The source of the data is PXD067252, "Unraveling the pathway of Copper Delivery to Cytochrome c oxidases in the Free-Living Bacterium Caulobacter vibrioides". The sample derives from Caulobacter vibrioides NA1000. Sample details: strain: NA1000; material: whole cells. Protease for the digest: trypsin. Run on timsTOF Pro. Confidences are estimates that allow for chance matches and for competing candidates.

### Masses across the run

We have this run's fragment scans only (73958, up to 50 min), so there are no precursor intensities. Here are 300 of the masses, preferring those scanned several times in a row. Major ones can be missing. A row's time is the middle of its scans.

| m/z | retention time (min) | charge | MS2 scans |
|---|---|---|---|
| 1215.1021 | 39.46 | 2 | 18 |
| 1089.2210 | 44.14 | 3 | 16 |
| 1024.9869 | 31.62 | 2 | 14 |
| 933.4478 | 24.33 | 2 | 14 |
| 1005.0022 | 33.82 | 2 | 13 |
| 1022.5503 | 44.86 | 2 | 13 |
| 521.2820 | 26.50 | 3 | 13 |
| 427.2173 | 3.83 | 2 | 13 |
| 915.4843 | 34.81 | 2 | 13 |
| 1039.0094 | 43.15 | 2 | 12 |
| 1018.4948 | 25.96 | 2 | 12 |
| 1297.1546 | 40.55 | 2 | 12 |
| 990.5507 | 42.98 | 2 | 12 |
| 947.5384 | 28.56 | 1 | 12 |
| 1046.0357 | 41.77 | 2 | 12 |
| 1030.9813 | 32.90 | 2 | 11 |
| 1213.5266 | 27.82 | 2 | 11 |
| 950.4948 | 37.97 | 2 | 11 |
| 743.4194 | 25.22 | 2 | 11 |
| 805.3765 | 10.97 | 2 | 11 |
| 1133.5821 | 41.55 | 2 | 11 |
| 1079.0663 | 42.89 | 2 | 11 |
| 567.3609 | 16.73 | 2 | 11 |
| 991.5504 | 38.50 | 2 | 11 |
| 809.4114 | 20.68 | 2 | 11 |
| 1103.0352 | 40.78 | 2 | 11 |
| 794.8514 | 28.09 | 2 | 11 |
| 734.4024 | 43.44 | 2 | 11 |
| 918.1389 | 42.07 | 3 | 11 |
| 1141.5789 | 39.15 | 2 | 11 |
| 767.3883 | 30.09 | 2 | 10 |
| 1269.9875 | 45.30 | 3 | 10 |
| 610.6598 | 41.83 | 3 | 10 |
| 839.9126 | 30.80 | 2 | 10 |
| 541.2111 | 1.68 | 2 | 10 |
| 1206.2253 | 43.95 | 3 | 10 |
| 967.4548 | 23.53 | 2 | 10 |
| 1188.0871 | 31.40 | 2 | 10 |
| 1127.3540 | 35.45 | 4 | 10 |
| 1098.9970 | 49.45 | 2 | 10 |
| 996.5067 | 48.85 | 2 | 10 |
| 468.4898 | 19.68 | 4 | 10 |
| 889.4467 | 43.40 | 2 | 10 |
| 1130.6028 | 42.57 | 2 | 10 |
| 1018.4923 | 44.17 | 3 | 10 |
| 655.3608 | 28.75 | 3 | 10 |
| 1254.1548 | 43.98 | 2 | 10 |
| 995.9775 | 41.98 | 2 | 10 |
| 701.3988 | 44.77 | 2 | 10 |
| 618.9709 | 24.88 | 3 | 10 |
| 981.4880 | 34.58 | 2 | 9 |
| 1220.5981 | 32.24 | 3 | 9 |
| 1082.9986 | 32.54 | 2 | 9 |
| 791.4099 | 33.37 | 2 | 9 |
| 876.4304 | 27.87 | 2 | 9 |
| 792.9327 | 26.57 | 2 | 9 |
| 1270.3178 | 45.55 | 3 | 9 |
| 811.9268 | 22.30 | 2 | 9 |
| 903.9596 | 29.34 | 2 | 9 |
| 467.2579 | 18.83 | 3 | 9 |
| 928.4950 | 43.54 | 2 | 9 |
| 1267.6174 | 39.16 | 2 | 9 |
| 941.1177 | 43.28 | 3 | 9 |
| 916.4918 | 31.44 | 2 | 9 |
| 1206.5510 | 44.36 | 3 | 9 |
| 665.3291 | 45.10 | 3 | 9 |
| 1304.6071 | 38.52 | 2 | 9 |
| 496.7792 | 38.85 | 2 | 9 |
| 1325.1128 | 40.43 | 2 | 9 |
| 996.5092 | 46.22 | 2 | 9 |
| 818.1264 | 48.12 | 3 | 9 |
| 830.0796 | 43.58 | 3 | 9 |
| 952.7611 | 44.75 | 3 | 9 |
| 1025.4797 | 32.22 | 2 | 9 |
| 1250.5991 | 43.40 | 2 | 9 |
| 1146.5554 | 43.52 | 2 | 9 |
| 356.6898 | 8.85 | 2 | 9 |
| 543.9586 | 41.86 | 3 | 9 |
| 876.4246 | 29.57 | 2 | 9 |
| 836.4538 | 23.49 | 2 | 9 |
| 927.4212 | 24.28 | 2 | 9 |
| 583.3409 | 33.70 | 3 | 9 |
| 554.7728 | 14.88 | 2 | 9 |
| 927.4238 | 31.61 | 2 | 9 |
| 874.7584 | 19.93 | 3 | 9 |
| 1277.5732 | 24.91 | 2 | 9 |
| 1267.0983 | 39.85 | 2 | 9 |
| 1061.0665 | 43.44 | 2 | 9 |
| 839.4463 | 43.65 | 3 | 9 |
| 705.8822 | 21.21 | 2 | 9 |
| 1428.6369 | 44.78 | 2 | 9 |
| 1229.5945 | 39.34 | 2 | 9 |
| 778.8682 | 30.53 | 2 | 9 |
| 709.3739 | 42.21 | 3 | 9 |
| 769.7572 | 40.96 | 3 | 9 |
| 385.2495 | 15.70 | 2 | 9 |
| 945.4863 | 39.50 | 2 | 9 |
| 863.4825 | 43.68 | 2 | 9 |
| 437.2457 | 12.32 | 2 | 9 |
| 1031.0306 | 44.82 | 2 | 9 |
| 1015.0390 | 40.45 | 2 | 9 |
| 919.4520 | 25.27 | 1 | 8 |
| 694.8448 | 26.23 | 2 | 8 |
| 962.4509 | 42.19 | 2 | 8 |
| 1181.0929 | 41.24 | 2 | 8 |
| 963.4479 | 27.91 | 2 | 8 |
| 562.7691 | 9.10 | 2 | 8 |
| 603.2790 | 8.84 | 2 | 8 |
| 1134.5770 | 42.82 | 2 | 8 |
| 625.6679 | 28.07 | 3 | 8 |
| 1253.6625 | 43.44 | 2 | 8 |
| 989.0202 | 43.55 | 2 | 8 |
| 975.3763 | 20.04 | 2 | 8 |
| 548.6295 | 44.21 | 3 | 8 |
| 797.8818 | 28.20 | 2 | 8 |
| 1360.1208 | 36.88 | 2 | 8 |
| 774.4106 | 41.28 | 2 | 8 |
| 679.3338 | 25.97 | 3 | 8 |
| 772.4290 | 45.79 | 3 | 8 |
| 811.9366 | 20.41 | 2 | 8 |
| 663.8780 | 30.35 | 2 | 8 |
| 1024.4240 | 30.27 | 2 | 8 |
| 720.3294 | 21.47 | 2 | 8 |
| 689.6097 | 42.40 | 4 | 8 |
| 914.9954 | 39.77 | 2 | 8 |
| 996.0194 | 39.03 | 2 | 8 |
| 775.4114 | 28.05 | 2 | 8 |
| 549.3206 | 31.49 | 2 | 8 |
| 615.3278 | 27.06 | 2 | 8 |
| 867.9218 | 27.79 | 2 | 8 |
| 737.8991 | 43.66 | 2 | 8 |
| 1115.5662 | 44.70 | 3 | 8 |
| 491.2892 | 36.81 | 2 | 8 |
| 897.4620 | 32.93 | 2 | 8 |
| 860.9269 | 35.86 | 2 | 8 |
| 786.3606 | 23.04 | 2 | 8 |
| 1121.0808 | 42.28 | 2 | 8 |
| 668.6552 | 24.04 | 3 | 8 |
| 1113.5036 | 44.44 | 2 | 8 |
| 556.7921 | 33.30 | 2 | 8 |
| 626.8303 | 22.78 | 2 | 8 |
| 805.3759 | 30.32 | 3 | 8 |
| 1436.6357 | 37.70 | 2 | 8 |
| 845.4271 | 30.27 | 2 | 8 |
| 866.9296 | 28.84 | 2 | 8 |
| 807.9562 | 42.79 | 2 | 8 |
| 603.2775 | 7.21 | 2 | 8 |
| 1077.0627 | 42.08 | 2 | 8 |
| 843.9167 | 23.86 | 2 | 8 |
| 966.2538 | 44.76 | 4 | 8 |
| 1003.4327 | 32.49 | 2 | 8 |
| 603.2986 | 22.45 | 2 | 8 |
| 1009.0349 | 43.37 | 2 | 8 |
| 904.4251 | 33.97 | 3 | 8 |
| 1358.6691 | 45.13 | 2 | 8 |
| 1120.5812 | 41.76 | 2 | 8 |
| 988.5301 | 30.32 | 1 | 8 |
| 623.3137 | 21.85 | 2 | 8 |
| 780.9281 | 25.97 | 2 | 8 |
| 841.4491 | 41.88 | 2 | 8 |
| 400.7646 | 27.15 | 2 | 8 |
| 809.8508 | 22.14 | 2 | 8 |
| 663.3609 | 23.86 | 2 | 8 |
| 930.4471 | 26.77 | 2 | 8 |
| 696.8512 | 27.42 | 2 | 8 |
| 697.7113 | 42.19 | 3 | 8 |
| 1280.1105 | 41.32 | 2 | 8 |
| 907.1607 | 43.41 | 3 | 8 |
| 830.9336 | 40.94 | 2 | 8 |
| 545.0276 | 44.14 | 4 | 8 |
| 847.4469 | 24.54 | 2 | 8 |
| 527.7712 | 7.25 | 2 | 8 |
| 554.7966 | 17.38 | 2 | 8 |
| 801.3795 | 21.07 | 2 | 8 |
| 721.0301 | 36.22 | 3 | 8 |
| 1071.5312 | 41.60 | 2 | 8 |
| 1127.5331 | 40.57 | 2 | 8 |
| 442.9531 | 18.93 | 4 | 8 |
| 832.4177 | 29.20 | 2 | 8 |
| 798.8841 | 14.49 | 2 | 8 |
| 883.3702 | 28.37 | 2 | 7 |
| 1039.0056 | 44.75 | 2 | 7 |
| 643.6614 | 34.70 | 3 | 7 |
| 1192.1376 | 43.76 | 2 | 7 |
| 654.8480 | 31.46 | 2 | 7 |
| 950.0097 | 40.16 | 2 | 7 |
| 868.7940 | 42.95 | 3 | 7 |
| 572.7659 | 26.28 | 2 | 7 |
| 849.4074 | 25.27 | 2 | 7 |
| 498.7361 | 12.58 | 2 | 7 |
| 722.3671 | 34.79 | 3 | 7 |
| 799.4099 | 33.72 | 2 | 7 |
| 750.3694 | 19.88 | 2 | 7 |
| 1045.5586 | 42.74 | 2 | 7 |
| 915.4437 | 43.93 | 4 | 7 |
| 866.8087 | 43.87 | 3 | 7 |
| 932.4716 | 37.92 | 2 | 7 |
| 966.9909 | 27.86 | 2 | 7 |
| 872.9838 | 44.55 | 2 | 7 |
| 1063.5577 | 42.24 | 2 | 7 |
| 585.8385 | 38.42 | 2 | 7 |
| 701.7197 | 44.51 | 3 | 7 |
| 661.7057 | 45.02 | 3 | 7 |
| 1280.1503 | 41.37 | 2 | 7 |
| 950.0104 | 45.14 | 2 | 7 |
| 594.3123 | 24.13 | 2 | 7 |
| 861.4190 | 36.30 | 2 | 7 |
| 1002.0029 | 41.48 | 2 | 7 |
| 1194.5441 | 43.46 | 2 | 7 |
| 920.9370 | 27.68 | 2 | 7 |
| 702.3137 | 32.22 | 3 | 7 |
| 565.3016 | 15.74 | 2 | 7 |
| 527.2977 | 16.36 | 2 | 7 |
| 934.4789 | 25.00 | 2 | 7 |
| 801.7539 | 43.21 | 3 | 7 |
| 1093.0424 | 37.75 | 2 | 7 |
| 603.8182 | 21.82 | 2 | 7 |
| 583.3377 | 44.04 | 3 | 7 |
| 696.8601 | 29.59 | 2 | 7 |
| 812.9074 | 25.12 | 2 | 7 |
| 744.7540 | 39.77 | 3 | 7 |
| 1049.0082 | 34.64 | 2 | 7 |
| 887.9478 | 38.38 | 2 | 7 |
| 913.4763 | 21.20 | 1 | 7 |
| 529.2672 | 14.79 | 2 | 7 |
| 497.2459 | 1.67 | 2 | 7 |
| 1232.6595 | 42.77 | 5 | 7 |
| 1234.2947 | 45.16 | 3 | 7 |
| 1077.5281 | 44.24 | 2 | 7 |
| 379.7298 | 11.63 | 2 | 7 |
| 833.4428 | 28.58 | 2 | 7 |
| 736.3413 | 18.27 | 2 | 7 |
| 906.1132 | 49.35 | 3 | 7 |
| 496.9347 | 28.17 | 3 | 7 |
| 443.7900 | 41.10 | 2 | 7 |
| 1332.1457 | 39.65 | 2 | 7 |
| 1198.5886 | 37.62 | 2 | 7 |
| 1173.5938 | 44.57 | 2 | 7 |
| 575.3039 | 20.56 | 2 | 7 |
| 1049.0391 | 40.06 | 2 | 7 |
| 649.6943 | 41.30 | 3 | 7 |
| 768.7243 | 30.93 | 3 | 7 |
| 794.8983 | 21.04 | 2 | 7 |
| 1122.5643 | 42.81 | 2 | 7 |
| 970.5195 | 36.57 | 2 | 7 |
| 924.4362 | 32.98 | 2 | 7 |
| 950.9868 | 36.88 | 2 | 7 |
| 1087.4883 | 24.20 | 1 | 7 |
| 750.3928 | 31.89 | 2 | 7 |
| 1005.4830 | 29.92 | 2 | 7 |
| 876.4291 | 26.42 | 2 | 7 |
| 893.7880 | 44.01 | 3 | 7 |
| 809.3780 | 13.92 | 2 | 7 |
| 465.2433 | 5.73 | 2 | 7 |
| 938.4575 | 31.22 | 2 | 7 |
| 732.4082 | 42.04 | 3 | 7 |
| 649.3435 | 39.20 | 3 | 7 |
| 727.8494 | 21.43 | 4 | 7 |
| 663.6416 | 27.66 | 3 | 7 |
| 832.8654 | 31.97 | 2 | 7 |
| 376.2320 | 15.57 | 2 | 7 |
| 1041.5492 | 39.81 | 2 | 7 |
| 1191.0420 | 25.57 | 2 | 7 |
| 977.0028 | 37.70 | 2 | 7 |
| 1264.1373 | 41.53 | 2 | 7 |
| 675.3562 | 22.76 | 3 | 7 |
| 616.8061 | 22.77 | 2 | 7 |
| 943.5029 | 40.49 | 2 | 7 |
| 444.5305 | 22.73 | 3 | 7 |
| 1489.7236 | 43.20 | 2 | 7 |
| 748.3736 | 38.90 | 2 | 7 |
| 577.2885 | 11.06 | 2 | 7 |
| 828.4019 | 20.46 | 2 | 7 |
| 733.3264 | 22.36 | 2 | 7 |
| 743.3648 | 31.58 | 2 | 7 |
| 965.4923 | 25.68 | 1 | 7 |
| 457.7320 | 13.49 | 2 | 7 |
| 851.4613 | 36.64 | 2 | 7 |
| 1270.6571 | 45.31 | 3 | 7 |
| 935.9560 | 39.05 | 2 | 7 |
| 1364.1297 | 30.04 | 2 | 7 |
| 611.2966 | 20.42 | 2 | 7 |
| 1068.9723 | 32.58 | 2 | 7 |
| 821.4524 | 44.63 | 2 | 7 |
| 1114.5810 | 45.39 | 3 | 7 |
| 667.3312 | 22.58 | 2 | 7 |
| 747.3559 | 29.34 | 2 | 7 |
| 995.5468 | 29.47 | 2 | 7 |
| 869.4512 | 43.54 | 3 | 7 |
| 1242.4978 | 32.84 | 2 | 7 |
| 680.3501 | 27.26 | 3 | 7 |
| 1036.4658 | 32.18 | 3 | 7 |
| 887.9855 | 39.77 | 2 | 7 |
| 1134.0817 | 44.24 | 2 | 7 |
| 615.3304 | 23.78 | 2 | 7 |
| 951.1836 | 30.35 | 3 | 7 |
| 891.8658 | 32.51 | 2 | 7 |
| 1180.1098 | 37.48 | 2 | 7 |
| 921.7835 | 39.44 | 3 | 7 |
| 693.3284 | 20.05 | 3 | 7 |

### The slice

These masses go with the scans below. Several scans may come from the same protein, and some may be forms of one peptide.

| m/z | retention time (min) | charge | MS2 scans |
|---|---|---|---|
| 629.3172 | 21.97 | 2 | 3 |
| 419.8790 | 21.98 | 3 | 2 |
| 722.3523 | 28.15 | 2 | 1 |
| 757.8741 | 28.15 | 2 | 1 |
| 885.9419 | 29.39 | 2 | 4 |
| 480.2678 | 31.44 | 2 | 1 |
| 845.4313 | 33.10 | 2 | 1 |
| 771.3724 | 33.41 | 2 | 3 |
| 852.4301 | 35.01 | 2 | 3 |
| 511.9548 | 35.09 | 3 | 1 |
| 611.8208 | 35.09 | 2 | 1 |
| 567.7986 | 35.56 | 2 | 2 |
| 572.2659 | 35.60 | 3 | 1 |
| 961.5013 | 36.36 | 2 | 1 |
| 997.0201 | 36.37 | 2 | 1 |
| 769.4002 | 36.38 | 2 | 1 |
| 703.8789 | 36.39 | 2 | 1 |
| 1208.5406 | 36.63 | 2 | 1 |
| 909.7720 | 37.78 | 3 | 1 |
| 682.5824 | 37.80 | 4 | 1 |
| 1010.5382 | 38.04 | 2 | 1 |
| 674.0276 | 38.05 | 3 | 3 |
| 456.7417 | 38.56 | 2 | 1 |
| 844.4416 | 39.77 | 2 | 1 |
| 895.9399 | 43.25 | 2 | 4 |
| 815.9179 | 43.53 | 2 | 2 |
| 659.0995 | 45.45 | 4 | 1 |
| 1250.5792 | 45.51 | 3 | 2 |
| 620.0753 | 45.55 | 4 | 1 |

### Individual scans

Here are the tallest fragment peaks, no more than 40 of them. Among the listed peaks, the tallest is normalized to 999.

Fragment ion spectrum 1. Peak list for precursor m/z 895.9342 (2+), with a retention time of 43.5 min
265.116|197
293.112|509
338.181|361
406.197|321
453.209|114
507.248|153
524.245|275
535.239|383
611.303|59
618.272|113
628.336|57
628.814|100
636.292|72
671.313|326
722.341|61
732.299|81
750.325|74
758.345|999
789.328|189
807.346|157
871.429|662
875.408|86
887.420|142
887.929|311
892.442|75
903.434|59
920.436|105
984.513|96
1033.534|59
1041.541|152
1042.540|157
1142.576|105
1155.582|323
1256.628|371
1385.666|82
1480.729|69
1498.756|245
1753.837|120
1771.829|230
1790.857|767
Interpreted peaks: 338.181 -> y2; 453.209 -> y3; 524.245 -> y4; 671.313 -> y5; 758.345 -> y6; 871.429 -> y7; 984.513 -> y8; 1041.541 -> y9; 1155.582 -> y10; 1256.628 -> y11; 628.814 -> y11²⁺; 1385.666 -> y12; 1498.756 -> y13; 293.112 -> b2; 406.197 -> b3; 535.239 -> b4; 636.292 -> b5; 750.325 -> b6; 807.346 -> b7; 920.436 -> b8; 1480.729 -> y13-H2O; 618.272 -> b5-H2O; 265.116 -> a2; 507.248 -> a4; 892.442 -> a8; 887.420 -> parent-NH3²⁺; 1790.857 -> parent; 1042.540 -> y9 isotope
Ranked matches: {"YELETNGLLSFADYR": "99%"}
From: Acetyltransferase (CCNA_00937, A0A0H3C869)

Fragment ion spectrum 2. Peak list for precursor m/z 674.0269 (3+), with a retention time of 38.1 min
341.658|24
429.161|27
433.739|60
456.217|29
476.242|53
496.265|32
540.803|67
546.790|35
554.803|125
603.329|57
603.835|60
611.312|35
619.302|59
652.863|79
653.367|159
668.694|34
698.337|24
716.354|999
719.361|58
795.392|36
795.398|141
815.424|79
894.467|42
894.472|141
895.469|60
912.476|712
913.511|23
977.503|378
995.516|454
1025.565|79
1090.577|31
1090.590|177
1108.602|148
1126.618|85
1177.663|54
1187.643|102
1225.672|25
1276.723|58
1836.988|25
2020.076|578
Interpreted peaks: 619.302 -> y5; 716.354 -> y6; 815.424 -> y7; 912.476 -> y8; 1025.565 -> y9; 1126.618 -> y10; 1225.672 -> y11; 341.658 -> b7²⁺; 795.398 -> b8; 894.467 -> b9; 995.516 -> b10; 1108.602 -> b11; 554.803 -> b11²⁺; 603.329 -> b12²⁺; 652.863 -> b13²⁺; 977.503 -> b10-H2O; 1090.590 -> b11-H2O; 1187.643 -> b12-H2O; 2020.076 -> parent; 429.161 -> int. PTDD; 603.835 -> b12²⁺ isotope
Ranked matches: {"PSTSTAHLVTLPVPTDDLR": "90%"}
From: Phospho-2-dehydro-3-deoxyheptonate aldolase (CCNA_01463, A0A0H3C6M7)

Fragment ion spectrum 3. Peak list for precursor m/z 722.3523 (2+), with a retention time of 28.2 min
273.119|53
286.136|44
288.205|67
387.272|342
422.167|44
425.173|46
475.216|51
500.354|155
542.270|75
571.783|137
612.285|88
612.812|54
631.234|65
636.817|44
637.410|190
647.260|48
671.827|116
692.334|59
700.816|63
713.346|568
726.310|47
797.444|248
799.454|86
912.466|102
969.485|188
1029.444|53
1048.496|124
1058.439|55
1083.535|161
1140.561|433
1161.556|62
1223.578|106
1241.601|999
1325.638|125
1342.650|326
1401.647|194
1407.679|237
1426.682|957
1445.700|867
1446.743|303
Interpreted peaks: 288.205 -> y2; 387.272 -> y3; 500.354 -> y4; 637.410 -> y5; 797.444 -> y6; 912.466 -> y7; 969.485 -> y8; 1083.535 -> y9; 542.270 -> y9²⁺; 1140.561 -> y10; 1241.601 -> y11; 1342.650 -> y12; 671.827 -> y12²⁺; 475.216 -> b5; 647.260 -> b7; 1223.578 -> y11-H2O; 1325.638 -> y12-NH3; 286.136 -> b3-H2O; 713.346 -> parent-H2O²⁺; 273.119 -> int. TGN
Ranked matches: {"TTTGNGDC[+57.0215]HLVLR": "99%"}
From: Phospho-2-dehydro-3-deoxyheptonate aldolase (CCNA_01463, A0A0H3C6M7)

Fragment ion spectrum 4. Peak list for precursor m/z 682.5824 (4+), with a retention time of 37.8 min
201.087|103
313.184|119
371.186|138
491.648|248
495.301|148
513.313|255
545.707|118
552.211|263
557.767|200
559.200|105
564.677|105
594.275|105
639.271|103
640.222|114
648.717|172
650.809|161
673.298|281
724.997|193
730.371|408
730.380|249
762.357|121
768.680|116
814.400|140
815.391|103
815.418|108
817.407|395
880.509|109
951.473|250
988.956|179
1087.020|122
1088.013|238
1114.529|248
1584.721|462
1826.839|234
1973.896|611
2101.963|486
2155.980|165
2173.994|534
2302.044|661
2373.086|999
Interpreted peaks: 513.313 -> y4; 814.400 -> y7; 951.473 -> y8; 1114.529 -> y9; 557.767 -> y9²⁺; 650.809 -> y10²⁺; 1584.721 -> y12; 1826.839 -> y14; 1973.896 -> y15; 2101.963 -> y16; 1087.020 -> y17²⁺; 724.997 -> y17³⁺; 2302.044 -> y18; 2373.086 -> y19; 495.301 -> y4-H2O; 2155.980 -> y17-NH3; 201.087 -> int. AE
Ranked matches: {"LAAVAEAQFNQFHWYHEGDQPLR": "99%"}
From: DUF2272 domain-containing protein (CCNA_02831, A0A0H3CA37)

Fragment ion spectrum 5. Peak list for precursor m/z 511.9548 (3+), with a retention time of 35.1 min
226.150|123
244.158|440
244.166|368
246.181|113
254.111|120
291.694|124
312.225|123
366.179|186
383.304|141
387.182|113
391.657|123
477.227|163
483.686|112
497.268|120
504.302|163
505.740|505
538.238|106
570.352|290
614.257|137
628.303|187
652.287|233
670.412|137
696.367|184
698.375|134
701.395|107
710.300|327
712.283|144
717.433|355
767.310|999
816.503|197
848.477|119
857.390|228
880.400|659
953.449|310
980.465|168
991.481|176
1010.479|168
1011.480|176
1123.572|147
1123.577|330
Interpreted peaks: 244.166 -> y2; 696.367 -> y6; 953.449 -> y8; 477.227 -> y8²⁺; 1010.479 -> y9; 505.740 -> y9²⁺; 1123.572 -> y10; 312.225 -> b3; 366.179 -> int. IHD; 1011.480 -> y9 isotope
Ranked matches: {"LVVVIGPC[+57.0215]SIHDPK": "90%"}
From: Phospho-2-dehydro-3-deoxyheptonate aldolase (CCNA_01463, A0A0H3C6M7)

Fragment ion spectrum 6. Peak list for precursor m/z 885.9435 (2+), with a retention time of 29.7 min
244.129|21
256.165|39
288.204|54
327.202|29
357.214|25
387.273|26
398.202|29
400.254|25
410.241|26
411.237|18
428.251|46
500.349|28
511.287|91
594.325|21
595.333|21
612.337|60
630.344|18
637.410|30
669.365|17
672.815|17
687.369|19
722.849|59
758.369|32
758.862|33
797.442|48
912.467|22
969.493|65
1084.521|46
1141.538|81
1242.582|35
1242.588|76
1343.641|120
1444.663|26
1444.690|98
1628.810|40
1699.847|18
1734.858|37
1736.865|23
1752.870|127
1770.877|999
Against scan 3, the neutral mass is about 327.18 Da heavier. The peaks in common include that scan's y2, y3, y4, y5, y6, y7 and y8.
Interpreted peaks: 288.204 -> y2; 387.273 -> y3; 500.349 -> y4; 637.410 -> y5; 797.442 -> y6; 912.467 -> y7; 969.493 -> y8; 1084.521 -> y9; 1141.538 -> y10; 1242.588 -> y11; 1343.641 -> y12; 1444.690 -> y13; 722.849 -> y13²⁺; 758.369 -> y14²⁺; 1628.810 -> y15; 1699.847 -> y16; 256.165 -> b3; 327.202 -> b4; 428.251 -> b5; 630.344 -> b7; 687.369 -> b8; 410.241 -> b5-H2O; 511.287 -> b6-H2O; 612.337 -> b7-H2O; 669.365 -> b8-H2O; 400.254 -> a5; 1770.877 -> parent; 357.214 -> int. AIAT
Ranked matches: {"AAIATTTGN[+0.9840]GDC[+57.0215]HLVLR": "99%"}
From: Phospho-2-dehydro-3-deoxyheptonate aldolase (CCNA_01463, A0A0H3C6M7)

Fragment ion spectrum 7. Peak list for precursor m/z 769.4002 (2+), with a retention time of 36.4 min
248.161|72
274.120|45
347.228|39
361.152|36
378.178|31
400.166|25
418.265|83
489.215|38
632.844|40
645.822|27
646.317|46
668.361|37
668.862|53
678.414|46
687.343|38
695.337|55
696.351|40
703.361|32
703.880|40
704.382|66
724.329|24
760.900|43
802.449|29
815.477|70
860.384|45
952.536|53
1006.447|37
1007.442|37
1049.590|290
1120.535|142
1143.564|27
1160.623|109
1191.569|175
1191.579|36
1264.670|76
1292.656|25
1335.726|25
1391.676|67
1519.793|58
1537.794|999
Interpreted peaks: 248.161 -> y2; 347.228 -> y3; 418.265 -> y4; 678.414 -> y6; 815.477 -> y7; 952.536 -> y8; 1049.590 -> y9; 1264.670 -> y11; 632.844 -> y11²⁺; 1335.726 -> y12; 668.361 -> y12²⁺; 703.880 -> y13²⁺; 274.120 -> b3; 361.152 -> b4; 489.215 -> b5; 860.384 -> b8; 1007.442 -> b9; 1120.535 -> b10; 1191.569 -> b11; 645.822 -> b12²⁺; 1391.676 -> b13; 696.351 -> b13²⁺; 1160.623 -> y10-NH3; 687.343 -> b13-H2O²⁺; 1537.794 -> parent; 668.862 -> y12²⁺ isotope; 704.382 -> y13²⁺ isotope
Ranked matches: {"MAASQPHHFLAVTK": "99%"}
From: Phospho-2-dehydro-3-deoxyheptonate aldolase (CCNA_01463, A0A0H3C6M7)

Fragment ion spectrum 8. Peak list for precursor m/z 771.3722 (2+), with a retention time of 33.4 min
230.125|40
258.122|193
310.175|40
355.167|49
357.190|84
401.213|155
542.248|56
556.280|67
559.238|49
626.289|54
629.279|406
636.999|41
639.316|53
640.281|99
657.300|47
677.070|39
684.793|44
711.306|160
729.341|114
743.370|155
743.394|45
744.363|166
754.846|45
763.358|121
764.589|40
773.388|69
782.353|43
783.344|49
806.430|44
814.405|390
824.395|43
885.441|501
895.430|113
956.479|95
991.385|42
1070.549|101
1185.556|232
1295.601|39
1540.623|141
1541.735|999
Interpreted peaks: 401.213 -> y3; 743.370 -> y7; 814.405 -> y8; 885.441 -> y9; 956.479 -> y10; 1185.556 -> y12; 258.122 -> b2; 357.190 -> b3; 657.300 -> b6; 640.281 -> b6-NH3; 711.306 -> b7-NH3; 782.353 -> b8-NH3; 895.430 -> b9-NH3; 230.125 -> a2; 1541.735 -> parent
Ranked matches: {"WAVDNAAALGGDPER": "99%"}
From: Alpha/beta hydrolase family protein (CCNA_02383, A0A0H3CAB5)

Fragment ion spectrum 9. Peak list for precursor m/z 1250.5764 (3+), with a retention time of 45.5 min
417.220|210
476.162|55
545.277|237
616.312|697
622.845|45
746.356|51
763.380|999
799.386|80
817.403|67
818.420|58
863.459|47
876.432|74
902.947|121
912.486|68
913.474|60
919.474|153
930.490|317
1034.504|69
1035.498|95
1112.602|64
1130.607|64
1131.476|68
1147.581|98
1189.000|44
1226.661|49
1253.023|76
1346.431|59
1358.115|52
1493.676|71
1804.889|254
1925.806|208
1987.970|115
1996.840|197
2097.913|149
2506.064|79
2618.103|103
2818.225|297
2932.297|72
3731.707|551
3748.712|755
Interpreted peaks: no assignments
Ranked matches: unknown
Several fragments fit a peptide of similar m/z: TGALTNSATISLLEDYTASDSDSDGDLDGVFAQGANR (3+, m/z 1249.91): 417.220 -> y4; 545.277 -> y5; 616.312 -> y6; 763.380 -> y7; 817.403 -> b9; 919.474 -> y9; 930.490 -> b10; 1034.504 -> y10; 1130.607 -> b12; 1147.581 -> y11; 1925.806 -> y19; 1996.840 -> y20; 2618.103 -> y25; 2818.225 -> y27

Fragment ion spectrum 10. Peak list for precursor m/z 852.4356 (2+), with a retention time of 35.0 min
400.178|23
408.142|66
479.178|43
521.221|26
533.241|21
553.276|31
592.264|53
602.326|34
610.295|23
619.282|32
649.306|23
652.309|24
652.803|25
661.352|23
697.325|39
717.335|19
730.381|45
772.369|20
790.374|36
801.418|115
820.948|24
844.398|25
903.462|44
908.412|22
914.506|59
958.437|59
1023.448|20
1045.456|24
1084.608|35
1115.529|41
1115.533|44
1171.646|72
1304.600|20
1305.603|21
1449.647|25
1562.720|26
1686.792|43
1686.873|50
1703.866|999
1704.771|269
Interpreted peaks: 602.326 -> y5; 730.381 -> y6; 801.418 -> y7; 914.506 -> y8; 1084.608 -> y10; 1171.646 -> y11; 533.241 -> b6; 790.374 -> b9; 903.462 -> b10; 772.369 -> b9-H2O; 1703.866 -> parent
Ranked matches: {"VSGAAM[+15.9949]SGLLAQELQGR": "90%"}
From: Methyltransferase (CCNA_01246, A0A0H3C7H4)

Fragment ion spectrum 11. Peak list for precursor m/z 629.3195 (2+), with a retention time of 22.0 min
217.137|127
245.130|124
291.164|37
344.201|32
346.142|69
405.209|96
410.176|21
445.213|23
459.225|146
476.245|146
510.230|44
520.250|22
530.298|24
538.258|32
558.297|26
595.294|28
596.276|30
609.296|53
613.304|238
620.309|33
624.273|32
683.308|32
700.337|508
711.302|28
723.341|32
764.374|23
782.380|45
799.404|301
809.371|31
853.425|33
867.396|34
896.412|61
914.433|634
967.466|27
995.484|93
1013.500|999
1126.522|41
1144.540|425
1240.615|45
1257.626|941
Interpreted peaks: 291.164 -> y3; 405.209 -> y4; 476.245 -> y5; 613.304 -> y6; 700.337 -> y7; 799.404 -> y8; 914.433 -> y9; 1013.500 -> y10; 1144.540 -> y11; 245.130 -> b2; 344.201 -> b3; 459.225 -> b4; 558.297 -> b5; 782.380 -> b7; 853.425 -> b8; 967.466 -> b9; 595.294 -> y6-H2O; 596.276 -> y6-NH3; 683.308 -> y7-NH3; 896.412 -> y9-H2O; 995.484 -> y10-H2O; 1126.522 -> y11-H2O; 764.374 -> b7-H2O; 217.137 -> a2; 530.298 -> a5; 620.309 -> parent-H2O²⁺; 1257.626 -> parent; 346.142 -> int. MVD; 410.176 -> int. SHAN; 445.213 -> int. MVDV
Ranked matches: {"LMVDVSHANSGK": "50%", "IMVDVSHANSGK": "50%"}
From: Phospho-2-dehydro-3-deoxyheptonate aldolase (CCNA_01463, A0A0H3C6M7)

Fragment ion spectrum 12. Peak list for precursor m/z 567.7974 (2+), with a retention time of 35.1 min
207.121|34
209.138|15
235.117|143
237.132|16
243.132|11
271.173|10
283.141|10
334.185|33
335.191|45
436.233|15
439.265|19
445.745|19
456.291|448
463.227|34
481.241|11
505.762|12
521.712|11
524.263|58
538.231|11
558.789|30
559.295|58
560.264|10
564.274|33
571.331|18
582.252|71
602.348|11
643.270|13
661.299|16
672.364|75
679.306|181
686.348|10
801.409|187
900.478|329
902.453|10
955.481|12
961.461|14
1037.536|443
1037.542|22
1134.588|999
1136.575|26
Interpreted peaks: 456.291 -> y4; 672.364 -> y6; 801.409 -> y7; 900.478 -> y8; 1037.536 -> y9; 235.117 -> b2; 334.185 -> b3; 463.227 -> b4; 564.274 -> b5; 679.306 -> b6; 271.173 -> y2-NH3; 439.265 -> y4-NH3; 661.299 -> b6-H2O; 207.121 -> a2; 558.789 -> parent-H2O²⁺; 1134.588 -> parent; 209.138 -> int. HV-CO; 237.132 -> int. HV
Ranked matches: {"PHVETDPALR": "99%"}
From: Acetyltransferase (CCNA_00937, A0A0H3C869)

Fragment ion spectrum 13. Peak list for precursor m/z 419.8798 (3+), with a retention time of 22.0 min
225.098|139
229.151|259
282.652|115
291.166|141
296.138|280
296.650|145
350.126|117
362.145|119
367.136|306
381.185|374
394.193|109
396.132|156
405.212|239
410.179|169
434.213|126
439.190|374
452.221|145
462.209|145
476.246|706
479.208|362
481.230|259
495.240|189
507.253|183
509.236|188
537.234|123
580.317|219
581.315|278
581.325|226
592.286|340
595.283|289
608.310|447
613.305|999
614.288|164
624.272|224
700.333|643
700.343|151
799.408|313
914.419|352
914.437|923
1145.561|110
Interpreted peaks: 291.166 -> y3; 405.212 -> y4; 476.246 -> y5; 613.305 -> y6; 700.333 -> y7; 799.408 -> y8; 914.437 -> y9; 507.253 -> y10²⁺; 296.138 -> int. SHA; 410.179 -> int. SHAN; 439.190 -> int. DVSH
Ranked matches: {"LMVDVSHANSGK": "50%", "IMVDVSHANSGK": "50%"}
From: Phospho-2-dehydro-3-deoxyheptonate aldolase (CCNA_01463, A0A0H3C6M7)

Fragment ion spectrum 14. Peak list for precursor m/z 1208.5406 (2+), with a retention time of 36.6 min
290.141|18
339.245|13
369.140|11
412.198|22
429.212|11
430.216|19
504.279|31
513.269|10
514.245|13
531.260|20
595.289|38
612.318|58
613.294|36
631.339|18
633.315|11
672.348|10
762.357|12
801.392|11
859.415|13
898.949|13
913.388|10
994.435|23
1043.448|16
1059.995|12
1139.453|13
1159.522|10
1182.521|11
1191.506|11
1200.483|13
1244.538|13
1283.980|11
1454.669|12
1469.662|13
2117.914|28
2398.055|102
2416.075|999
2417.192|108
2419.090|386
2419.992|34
Interpreted peaks: 290.141 -> y2; 504.279 -> y4; 633.315 -> y5; 762.357 -> y6; 2117.914 -> y19; 430.216 -> b4; 531.260 -> b5; 801.392 -> b8; 412.198 -> b4-H2O; 612.318 -> b6-H2O; 613.294 -> b6-NH3; 2416.075 -> parent
Ranked matches: {"QAVMTVGNGEGNYFADEETLDR": "90%"}
From: Phosphoribosylformylglycinamidine synthase subunit PurQ (purQ, Q9A5F3)

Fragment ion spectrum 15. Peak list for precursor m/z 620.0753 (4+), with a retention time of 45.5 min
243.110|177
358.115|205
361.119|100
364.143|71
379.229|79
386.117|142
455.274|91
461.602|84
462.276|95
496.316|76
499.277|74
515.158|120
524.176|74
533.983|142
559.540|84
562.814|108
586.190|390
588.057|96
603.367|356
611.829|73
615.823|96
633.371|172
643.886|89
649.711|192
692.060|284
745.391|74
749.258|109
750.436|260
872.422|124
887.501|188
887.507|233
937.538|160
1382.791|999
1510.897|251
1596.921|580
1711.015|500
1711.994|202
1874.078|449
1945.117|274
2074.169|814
Interpreted peaks: 603.367 -> y5; 750.436 -> y6; 887.501 -> y7; 1382.791 -> y12; 461.602 -> y12³⁺; 1510.897 -> y13; 1711.015 -> y15; 1874.078 -> y16; 937.538 -> y16²⁺; 1945.117 -> y17; 2074.169 -> y18; 692.060 -> y18³⁺; 745.391 -> y19³⁺; 386.117 -> b4-H2O; 515.158 -> b5-H2O; 586.190 -> b6-H2O; 749.258 -> b7-H2O; 615.823 -> parent-NH3⁴⁺; 361.119 -> int. C[+57.0215]EA; 633.371 -> int. PISVVH
Ranked matches: {"EGGC[+57.0215]EAYISKPISVVHFLETIK": "90%"}
From: Response regulator receiver protein DivK (divK, A0A0H3C9D0)

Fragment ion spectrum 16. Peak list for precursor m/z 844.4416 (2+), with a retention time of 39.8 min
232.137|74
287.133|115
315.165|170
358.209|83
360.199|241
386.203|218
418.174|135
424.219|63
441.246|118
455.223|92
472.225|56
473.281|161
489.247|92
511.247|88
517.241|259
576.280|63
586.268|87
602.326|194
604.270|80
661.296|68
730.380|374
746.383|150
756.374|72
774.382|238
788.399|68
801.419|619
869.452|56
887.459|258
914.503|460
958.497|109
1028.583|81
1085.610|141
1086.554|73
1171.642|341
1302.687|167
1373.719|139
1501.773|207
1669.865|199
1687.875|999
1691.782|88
Relative to scan 10, this peptide measures about 15.99 Da lighter. The peaks in common include scan 10's y5, y6, y7, y8 and y11. Moved by the same mass: scan 10's b6 to 517.241, b9 to 774.382, b10 to 887.459.
Interpreted peaks: 232.137 -> y2; 360.199 -> y3; 473.281 -> y4; 602.326 -> y5; 730.380 -> y6; 801.419 -> y7; 914.503 -> y8; 1171.642 -> y11; 1302.687 -> y12; 1373.719 -> y13; 1501.773 -> y15; 315.165 -> b4; 386.203 -> b5; 517.241 -> b6; 604.270 -> b7; 661.296 -> b8; 774.382 -> b9; 887.459 -> b10; 958.497 -> b11; 1086.554 -> b12; 586.268 -> b7-H2O; 756.374 -> b9-H2O; 869.452 -> b10-H2O; 358.209 -> a5; 489.247 -> a6; 576.280 -> a7; 746.383 -> a9; 1687.875 -> parent; 287.133 -> int. SGAA
Ranked matches: {"VSGAAMSGLLAQELQGR": "99%"}
From: Methyltransferase (CCNA_01246, A0A0H3C7H4)

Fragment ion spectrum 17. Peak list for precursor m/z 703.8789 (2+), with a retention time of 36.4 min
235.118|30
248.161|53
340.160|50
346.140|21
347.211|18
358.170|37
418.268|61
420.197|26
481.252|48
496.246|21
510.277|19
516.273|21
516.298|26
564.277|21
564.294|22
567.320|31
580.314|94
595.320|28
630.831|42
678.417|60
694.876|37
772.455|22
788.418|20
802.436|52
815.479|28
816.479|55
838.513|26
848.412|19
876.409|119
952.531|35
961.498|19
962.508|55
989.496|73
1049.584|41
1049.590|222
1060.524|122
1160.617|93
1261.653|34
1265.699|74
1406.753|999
Relative to scan 7, this peptide measures about 131.04 Da lighter. The peaks in common include scan 7's y2, y4, y6, y7, y8 and y9. Shifted by that mass, divided by the ion's charge: that scan's b5 to 358.170 (b4 here), b9 to 876.409 (b8 here), b10 to 989.496 (b9 here), b11 to 1060.524 (b10 here), b12²⁺ to 580.314 (b11²⁺ here).
Interpreted peaks: 248.161 -> y2; 418.268 -> y4; 678.417 -> y6; 815.479 -> y7; 952.531 -> y8; 1049.590 -> y9; 358.170 -> b4; 876.409 -> b8; 989.496 -> b9; 1060.524 -> b10; 580.314 -> b11²⁺; 630.831 -> b12²⁺; 516.298 -> y9-H2O²⁺; 1160.617 -> y10-NH3; 340.160 -> b4-H2O; 848.412 -> a8; 961.498 -> a9; 694.876 -> parent-H2O²⁺; 1406.753 -> parent; 235.118 -> int. PH
Ranked matches: {"AASQPHHFLAVTK": "99%"}
From: Phospho-2-dehydro-3-deoxyheptonate aldolase (CCNA_01463, A0A0H3C6M7)

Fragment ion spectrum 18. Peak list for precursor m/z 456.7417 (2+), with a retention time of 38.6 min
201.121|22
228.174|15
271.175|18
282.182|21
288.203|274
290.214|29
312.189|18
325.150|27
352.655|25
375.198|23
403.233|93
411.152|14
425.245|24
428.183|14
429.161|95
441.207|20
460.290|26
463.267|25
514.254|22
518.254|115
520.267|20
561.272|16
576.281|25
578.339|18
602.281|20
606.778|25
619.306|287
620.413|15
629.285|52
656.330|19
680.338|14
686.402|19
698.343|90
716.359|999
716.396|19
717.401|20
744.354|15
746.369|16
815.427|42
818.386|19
Relative to scan 2, this peptide measures about 1107.59 Da lighter. Shared peaks include that scan's y5, y6 and y7.
Interpreted peaks: 288.203 -> y2; 403.233 -> y3; 518.254 -> y4; 619.306 -> y5; 716.359 -> y6; 815.427 -> y7; 271.175 -> y2-NH3; 602.281 -> y5-NH3; 698.343 -> y6-H2O; 429.161 -> int. PTDD
Ranked matches: {"PVPTDDLR": "99%"}
From: Phospho-2-dehydro-3-deoxyheptonate aldolase (CCNA_01463, A0A0H3C6M7)

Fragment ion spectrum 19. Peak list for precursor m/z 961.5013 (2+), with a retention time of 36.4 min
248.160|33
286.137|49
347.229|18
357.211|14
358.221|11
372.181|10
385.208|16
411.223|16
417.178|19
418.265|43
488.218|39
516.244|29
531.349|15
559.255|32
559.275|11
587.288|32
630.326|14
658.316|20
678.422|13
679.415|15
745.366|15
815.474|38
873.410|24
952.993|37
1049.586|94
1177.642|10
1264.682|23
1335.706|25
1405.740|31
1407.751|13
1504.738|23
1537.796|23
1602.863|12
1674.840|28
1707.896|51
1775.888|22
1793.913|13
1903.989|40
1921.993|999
Relative to scan 7, this peptide measures about 384.20 Da heavier. Shared peaks include that scan's y2, y3, y4, y6, y7, y9, y11 and y12. Moved by the same mass: that scan's b3 to 658.316 (b7 here), b4 to 745.366 (b8 here), b5 to 873.410 (b9 here), b10 to 1504.738 (b14 here), b13 to 1775.888 (b17 here).
Interpreted peaks: 248.160 -> y2; 347.229 -> y3; 418.265 -> y4; 531.349 -> y5; 678.422 -> y6; 815.474 -> y7; 1049.586 -> y9; 1177.642 -> y10; 1264.682 -> y11; 1335.706 -> y12; 1537.796 -> y14; 1707.896 -> y16; 286.137 -> b3; 385.208 -> b4; 516.244 -> b5; 587.288 -> b6; 658.316 -> b7; 745.366 -> b8; 873.410 -> b9; 1504.738 -> b14; 1674.840 -> b16; 1775.888 -> b17; 357.211 -> a4; 630.326 -> a7; 952.993 -> parent-NH3²⁺; 1921.993 -> parent; 417.178 -> int. DAVM
Ranked matches: {"VDAVMAASQPHHFLAVTK": "99%"}
From: Phospho-2-dehydro-3-deoxyheptonate aldolase (CCNA_01463, A0A0H3C6M7)

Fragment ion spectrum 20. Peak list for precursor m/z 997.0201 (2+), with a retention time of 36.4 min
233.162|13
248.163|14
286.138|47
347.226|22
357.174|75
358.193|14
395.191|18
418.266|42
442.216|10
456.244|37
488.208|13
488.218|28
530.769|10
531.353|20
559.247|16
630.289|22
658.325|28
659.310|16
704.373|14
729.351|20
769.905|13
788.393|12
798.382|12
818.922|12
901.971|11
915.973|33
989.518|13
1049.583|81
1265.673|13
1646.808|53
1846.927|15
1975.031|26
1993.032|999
Relative to scan 19, the neutral mass is about 71.04 Da heavier. Recurring here: scan 19's y2, y3, y4, y5 and y9. Moved by the same mass: that scan's b3 to 357.174 (b4 here), b4 to 456.244 (b5 here), b6 to 658.325 (b7 here), b7 to 729.351 (b8 here), b17 to 1846.927 (b18 here).
Interpreted peaks: 248.163 -> y2; 347.226 -> y3; 418.266 -> y4; 531.353 -> y5; 1049.583 -> y9; 818.922 -> y15²⁺; 286.138 -> b3; 357.174 -> b4; 456.244 -> b5; 658.325 -> b7; 729.351 -> b8; 788.393 -> b15²⁺; 1646.808 -> b16; 1846.927 -> b18; 798.382 -> b9-H2O; 1993.032 -> parent
Ranked matches: {"AVDAVMAASQPHHFLAVTK": "99%"}
From: Phospho-2-dehydro-3-deoxyheptonate aldolase (CCNA_01463, A0A0H3C6M7)

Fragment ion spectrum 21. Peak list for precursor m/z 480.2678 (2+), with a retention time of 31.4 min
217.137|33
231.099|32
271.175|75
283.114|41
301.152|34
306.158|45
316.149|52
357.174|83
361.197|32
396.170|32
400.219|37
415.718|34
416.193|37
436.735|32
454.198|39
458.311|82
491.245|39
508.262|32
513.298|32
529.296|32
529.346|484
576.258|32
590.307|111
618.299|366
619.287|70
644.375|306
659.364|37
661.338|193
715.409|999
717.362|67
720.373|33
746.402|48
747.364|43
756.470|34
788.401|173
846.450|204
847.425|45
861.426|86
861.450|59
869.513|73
Interpreted peaks: 458.311 -> y4; 529.346 -> y5; 644.375 -> y6; 715.409 -> y7; 846.450 -> y8; 271.175 -> y2-NH3; 217.137 -> a2
Ranked matches: {"LMADAGIIR": "99%"}
From: DNA-3-methyladenine glycosylase I (B7Z12_07555, A0A258D8T9)

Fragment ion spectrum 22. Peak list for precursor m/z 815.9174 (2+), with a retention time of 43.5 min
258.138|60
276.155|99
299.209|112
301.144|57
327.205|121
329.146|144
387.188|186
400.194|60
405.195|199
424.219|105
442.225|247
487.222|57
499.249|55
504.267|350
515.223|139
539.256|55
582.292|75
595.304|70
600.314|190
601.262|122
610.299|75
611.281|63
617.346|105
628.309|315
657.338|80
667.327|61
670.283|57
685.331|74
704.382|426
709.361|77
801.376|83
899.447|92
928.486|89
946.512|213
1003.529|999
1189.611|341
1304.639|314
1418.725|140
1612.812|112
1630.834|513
Interpreted peaks: 276.155 -> y2; 405.195 -> y3; 504.267 -> y4; 617.346 -> y5; 704.382 -> y6; 946.512 -> y8; 1003.529 -> y9; 1189.611 -> y10; 595.304 -> y10²⁺; 1304.639 -> y11; 709.361 -> y12²⁺; 327.205 -> b4; 442.225 -> b5; 628.309 -> b6; 685.331 -> b7; 387.188 -> y3-H2O; 600.314 -> y5-NH3; 928.486 -> y8-H2O; 424.219 -> b5-H2O; 610.299 -> b6-H2O; 667.327 -> b7-H2O; 299.209 -> a4; 657.338 -> a7; 1630.834 -> parent
Ranked matches: {"GGVIDWGELSLVEEK": "99%"}
From: Methyltransferase (CCNA_01246, A0A0H3C7H4)

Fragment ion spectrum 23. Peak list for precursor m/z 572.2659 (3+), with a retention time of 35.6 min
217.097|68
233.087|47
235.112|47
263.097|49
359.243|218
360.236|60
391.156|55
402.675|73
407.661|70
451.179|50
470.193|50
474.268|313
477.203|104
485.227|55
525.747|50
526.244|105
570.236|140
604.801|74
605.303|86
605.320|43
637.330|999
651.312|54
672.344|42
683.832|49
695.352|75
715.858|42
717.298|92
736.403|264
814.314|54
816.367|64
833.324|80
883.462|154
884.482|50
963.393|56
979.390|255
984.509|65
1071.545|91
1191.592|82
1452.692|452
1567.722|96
Interpreted peaks: 359.243 -> y3; 474.268 -> y4; 637.330 -> y5; 736.403 -> y6; 883.462 -> y7; 984.509 -> y8; 1071.545 -> y9; 604.801 -> y10²⁺; 1452.692 -> y12; 1567.722 -> y13; 979.390 -> b8; 1191.592 -> y10-NH3; 814.314 -> b7-H2O; 407.661 -> b7-H2O²⁺; 235.112 -> a2; 570.236 -> int. PM[+15.9949]HST; 717.298 -> int. PM[+15.9949]HSTF; 605.303 -> y10²⁺ isotope
Ranked matches: {"FDPM[+15.9949]HSTFVYDAIR": "99%"}
From: DUF2272 domain-containing protein (CCNA_02831, A0A0H3CA37)

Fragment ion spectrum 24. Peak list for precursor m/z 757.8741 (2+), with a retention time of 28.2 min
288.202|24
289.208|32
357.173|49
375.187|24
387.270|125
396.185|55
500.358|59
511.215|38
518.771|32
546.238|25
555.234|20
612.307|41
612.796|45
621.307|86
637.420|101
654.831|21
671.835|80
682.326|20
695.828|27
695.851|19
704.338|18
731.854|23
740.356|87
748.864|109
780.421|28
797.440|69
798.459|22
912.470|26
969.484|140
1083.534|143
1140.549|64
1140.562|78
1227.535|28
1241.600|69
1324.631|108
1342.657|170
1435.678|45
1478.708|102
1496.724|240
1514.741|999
Compared with scan 3, this peptide measures about 71.04 Da heavier. Shared peaks include that scan's y6, y7, y8, y9, y10, y11, y12 and y12²⁺.
Interpreted peaks: 288.202 -> y2; 387.270 -> y3; 500.358 -> y4; 637.420 -> y5; 797.440 -> y6; 912.470 -> y7; 969.484 -> y8; 1083.534 -> y9; 1140.562 -> y10; 1241.600 -> y11; 621.307 -> y11²⁺; 1342.657 -> y12; 671.835 -> y12²⁺; 375.187 -> b4; 1227.535 -> b12; 780.421 -> y6-NH3; 612.307 -> y11-H2O²⁺; 612.796 -> y11-NH3²⁺; 1324.631 -> y12-H2O; 357.173 -> b4-H2O; 748.864 -> parent-H2O²⁺; 1514.741 -> parent
Ranked matches: {"ATTTGNGDC[+57.0215]HLVLR": "99%"}
From: Phospho-2-dehydro-3-deoxyheptonate aldolase (CCNA_01463, A0A0H3C6M7)

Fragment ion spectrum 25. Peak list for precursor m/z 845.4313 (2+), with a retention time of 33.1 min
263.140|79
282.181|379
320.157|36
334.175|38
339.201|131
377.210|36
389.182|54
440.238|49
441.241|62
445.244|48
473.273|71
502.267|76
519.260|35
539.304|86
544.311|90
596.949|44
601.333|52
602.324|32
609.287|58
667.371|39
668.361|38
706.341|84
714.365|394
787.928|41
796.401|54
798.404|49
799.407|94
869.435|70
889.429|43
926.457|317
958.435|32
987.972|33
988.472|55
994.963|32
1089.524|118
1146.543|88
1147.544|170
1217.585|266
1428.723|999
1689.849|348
Interpreted peaks: 440.238 -> y4; 539.304 -> y5; 667.371 -> y6; 798.404 -> y7; 869.435 -> y8; 926.457 -> y9; 1089.524 -> y10; 1146.543 -> y11; 1217.585 -> y12; 609.287 -> y12²⁺; 714.365 -> y14²⁺; 263.140 -> b2; 473.273 -> b4; 544.311 -> b5; 601.333 -> b6; 1689.849 -> parent; 282.181 -> int. PIA; 339.201 -> int. PIAG; 445.244 -> int. YPIA; 502.267 -> int. PIAGY
Ranked matches: {"VYPIAGYGAMQVGAHR": "99%"}
From: DUF4440 domain-containing protein (CCNA_00934, A0A0H3C5Z6)

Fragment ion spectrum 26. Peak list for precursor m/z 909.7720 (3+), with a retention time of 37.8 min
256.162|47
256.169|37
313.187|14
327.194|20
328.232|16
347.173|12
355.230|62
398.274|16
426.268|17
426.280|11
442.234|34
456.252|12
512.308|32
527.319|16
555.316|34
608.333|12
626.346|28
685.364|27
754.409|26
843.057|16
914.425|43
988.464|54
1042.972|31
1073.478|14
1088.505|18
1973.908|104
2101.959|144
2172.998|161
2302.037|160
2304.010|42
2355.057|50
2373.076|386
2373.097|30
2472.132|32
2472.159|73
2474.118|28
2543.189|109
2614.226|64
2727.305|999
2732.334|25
Same neutral mass as scan 4, in a different charge state and at about the same time. Shared peaks include that scan's y15, y16, y18 and y19.
Interpreted peaks: 685.364 -> y6; 1973.908 -> y15; 2101.959 -> y16; 2172.998 -> y17; 2302.037 -> y18; 2373.076 -> y19; 2472.159 -> y20; 2543.189 -> y21; 2614.226 -> y22; 256.162 -> b3; 355.230 -> b4; 426.268 -> b5; 555.316 -> b6; 626.346 -> b7; 754.409 -> b8; 1042.972 -> y16-NH3²⁺; 2355.057 -> y19-H2O; 608.333 -> b7-H2O; 398.274 -> a5; 527.319 -> a6; 2727.305 -> parent; 313.187 -> int. AAVA; 347.173 -> int. AQF
Ranked matches: {"LAAVAEAQFNQFHWYHEGDQPLR": "90%"}
From: DUF2272 domain-containing protein (CCNA_02831, A0A0H3CA37)

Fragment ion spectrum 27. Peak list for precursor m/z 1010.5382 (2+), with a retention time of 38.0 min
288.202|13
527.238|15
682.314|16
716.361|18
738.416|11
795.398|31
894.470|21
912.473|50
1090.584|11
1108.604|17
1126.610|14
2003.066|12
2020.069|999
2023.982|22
The same neutral mass as scan 2, at another charge and at about the same time. Recurring here: that scan's b8, b9, b11, y6, y8 and y10.
Interpreted peaks: 288.202 -> y2; 716.361 -> y6; 912.473 -> y8; 1126.610 -> y10; 738.416 -> y13²⁺; 682.314 -> b7; 795.398 -> b8; 894.470 -> b9; 1108.604 -> b11; 527.238 -> b6-H2O; 1090.584 -> b11-H2O; 2020.069 -> parent
Ranked matches: {"PSTSTAHLVTLPVPTDDLR": "90%"}
From: Phospho-2-dehydro-3-deoxyheptonate aldolase (CCNA_01463, A0A0H3C6M7)

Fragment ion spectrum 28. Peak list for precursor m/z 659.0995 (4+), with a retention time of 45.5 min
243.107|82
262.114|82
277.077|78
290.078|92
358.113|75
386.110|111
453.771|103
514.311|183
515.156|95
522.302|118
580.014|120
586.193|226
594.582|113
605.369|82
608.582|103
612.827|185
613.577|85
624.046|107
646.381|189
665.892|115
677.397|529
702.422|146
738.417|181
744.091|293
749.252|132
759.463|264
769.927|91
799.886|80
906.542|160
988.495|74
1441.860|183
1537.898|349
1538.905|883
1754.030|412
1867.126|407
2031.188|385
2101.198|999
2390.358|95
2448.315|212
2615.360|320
Compared with scan 15, this peptide measures about 156.10 Da heavier. Shifted by that mass: scan 15's y5 to 759.463 (y6 here), y6 to 906.542 (y7 here), y12 to 1538.905 (y13 here), y15 to 1867.126 (y16 here), y17 to 2101.198 (y18 here).
Interpreted peaks: 646.381 -> y5; 759.463 -> y6; 906.542 -> y7; 453.771 -> y7²⁺; 522.302 -> y8²⁺; 1441.860 -> y12; 1538.905 -> y13; 1754.030 -> y15; 1867.126 -> y16; 677.397 -> y17³⁺; 2101.198 -> y18; 744.091 -> y19³⁺; 386.110 -> b4-H2O; 515.156 -> b5-H2O; 586.193 -> b6-H2O; 749.252 -> b7-H2O; 290.078 -> int. C[+57.0215]E
Ranked matches: {"EGGC[+57.0215]EAYISKPISVVHFLETIKR": "99%"}
From: Response regulator receiver protein DivK (divK, A0A0H3C9D0)

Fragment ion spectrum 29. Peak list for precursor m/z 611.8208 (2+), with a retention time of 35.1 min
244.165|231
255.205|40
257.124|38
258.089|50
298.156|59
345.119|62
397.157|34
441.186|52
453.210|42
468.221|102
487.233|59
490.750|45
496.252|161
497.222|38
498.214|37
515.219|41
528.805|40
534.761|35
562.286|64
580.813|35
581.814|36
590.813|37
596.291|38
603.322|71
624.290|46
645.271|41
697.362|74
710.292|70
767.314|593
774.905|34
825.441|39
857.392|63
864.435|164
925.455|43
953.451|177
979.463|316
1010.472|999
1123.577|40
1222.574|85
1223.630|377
Relative to scan 5, this peptide measures about 311.22 Da lighter. The peaks in common include that scan's y2, y8 and y9.
Interpreted peaks: 244.165 -> y2; 496.252 -> y4; 953.451 -> y8; 1010.472 -> y9; 562.286 -> y10²⁺; 864.435 -> b8; 979.463 -> b9; 468.221 -> y8-H2O²⁺; 497.222 -> y9-NH3²⁺; 596.291 -> b6-H2O; 258.089 -> int. PC[+57.0215]; 453.210 -> int. SIHD; 498.214 -> int. C[+57.0215]SIH; 710.292 -> int. PC[+57.0215]SIHD
Ranked matches: {"VIGPC[+57.0215]SIHDPK": "90%"}
From: Phospho-2-dehydro-3-deoxyheptonate aldolase (CCNA_01463, A0A0H3C6M7)

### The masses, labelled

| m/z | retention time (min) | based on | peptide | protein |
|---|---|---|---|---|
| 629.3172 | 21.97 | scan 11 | LMVDVSHANSGK (I or L uncertain) | Phospho-2-dehydro-3-deoxyheptonate aldolase (A0A0H3C6M7) |
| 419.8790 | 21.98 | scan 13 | LMVDVSHANSGK (I or L uncertain) | Phospho-2-dehydro-3-deoxyheptonate aldolase (A0A0H3C6M7) |
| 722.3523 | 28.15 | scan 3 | TTTGNGDC[+57.0215]HLVLR | Phospho-2-dehydro-3-deoxyheptonate aldolase (A0A0H3C6M7) |
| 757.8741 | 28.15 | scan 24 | ATTTGNGDC[+57.0215]HLVLR | Phospho-2-dehydro-3-deoxyheptonate aldolase (A0A0H3C6M7) |
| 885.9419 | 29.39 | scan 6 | AAIATTTGN[+0.9840]GDC[+57.0215]HLVLR | Phospho-2-dehydro-3-deoxyheptonate aldolase (A0A0H3C6M7) |
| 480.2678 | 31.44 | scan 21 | LMADAGIIR | DNA-3-methyladenine glycosylase I (A0A258D8T9) |
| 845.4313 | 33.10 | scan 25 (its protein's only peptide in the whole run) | VYPIAGYGAMQVGAHR | DUF4440 domain-containing protein (A0A0H3C5Z6) (rests on one peptide) |
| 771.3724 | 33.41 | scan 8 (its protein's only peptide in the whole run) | WAVDNAAALGGDPER | Alpha/beta hydrolase family protein (A0A0H3CAB5) (rests on one peptide) |
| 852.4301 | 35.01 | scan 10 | VSGAAM[+15.9949]SGLLAQELQGR | Methyltransferase (A0A0H3C7H4) |
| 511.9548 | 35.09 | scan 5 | LVVVIGPC[+57.0215]SIHDPK | Phospho-2-dehydro-3-deoxyheptonate aldolase (A0A0H3C6M7) |
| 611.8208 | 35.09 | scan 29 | VIGPC[+57.0215]SIHDPK | Phospho-2-dehydro-3-deoxyheptonate aldolase (A0A0H3C6M7) |
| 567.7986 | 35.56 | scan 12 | PHVETDPALR | Acetyltransferase (A0A0H3C869) |
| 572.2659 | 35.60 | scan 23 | FDPM[+15.9949]HSTFVYDAIR | DUF2272 domain-containing protein (A0A0H3CA37) |
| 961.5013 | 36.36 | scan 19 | VDAVMAASQPHHFLAVTK | Phospho-2-dehydro-3-deoxyheptonate aldolase (A0A0H3C6M7) |
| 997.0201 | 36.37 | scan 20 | AVDAVMAASQPHHFLAVTK | Phospho-2-dehydro-3-deoxyheptonate aldolase (A0A0H3C6M7) |
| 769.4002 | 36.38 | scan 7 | MAASQPHHFLAVTK | Phospho-2-dehydro-3-deoxyheptonate aldolase (A0A0H3C6M7) |
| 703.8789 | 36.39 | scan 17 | AASQPHHFLAVTK | Phospho-2-dehydro-3-deoxyheptonate aldolase (A0A0H3C6M7) |
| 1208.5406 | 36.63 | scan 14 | QAVMTVGNGEGNYFADEETLDR | purQ |
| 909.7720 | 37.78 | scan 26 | LAAVAEAQFNQFHWYHEGDQPLR | DUF2272 domain-containing protein (A0A0H3CA37) |
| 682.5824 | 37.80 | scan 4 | LAAVAEAQFNQFHWYHEGDQPLR | DUF2272 domain-containing protein (A0A0H3CA37) |
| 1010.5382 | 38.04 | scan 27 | PSTSTAHLVTLPVPTDDLR | Phospho-2-dehydro-3-deoxyheptonate aldolase (A0A0H3C6M7) |
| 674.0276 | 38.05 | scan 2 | PSTSTAHLVTLPVPTDDLR | Phospho-2-dehydro-3-deoxyheptonate aldolase (A0A0H3C6M7) |
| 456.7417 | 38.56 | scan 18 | PVPTDDLR | Phospho-2-dehydro-3-deoxyheptonate aldolase (A0A0H3C6M7) |
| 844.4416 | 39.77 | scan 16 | VSGAAMSGLLAQELQGR | Methyltransferase (A0A0H3C7H4) |
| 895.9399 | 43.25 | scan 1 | YELETNGLLSFADYR | Acetyltransferase (A0A0H3C869) |
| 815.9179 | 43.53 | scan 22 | GGVIDWGELSLVEEK | Methyltransferase (A0A0H3C7H4) |
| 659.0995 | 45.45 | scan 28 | EGGC[+57.0215]EAYISKPISVVHFLETIKR | divK |
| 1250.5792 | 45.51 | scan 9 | unlabelled | - |
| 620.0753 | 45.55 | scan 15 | EGGC[+57.0215]EAYISKPISVVHFLETIK | divK |

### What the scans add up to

- Scans 1 and 12: 2 peptides of Acetyltransferase (CCNA_00937, A0A0H3C869). These scans cover residues 14-28 and 37-46 of its 89 residues.
- Scans 2, 3, 5, 6, 7, 11, 13, 17, 18, 19, 20, 24, 27 and 29: 12 peptides of Phospho-2-dehydro-3-deoxyheptonate aldolase (CCNA_01463, A0A0H3C6M7). These scans cover residues 2-20, 65-78, 207-225, 229-245 and 273-284 of its 369 residues.
- Scans 4, 23 and 26: 2 peptides of DUF2272 domain-containing protein (CCNA_02831, A0A0H3CA37). These scans cover residues 8-30 and 72-85 of its 185 residues.
- Scans 10, 16 and 22: 2 peptides of Methyltransferase (CCNA_01246, A0A0H3C7H4). These scans cover residues 255-286 of its 303 residues.
- Scans 15 and 28: 2 peptides of Response regulator receiver protein DivK (divK, A0A0H3C9D0). These scans cover residues 96-118 of its 125 residues.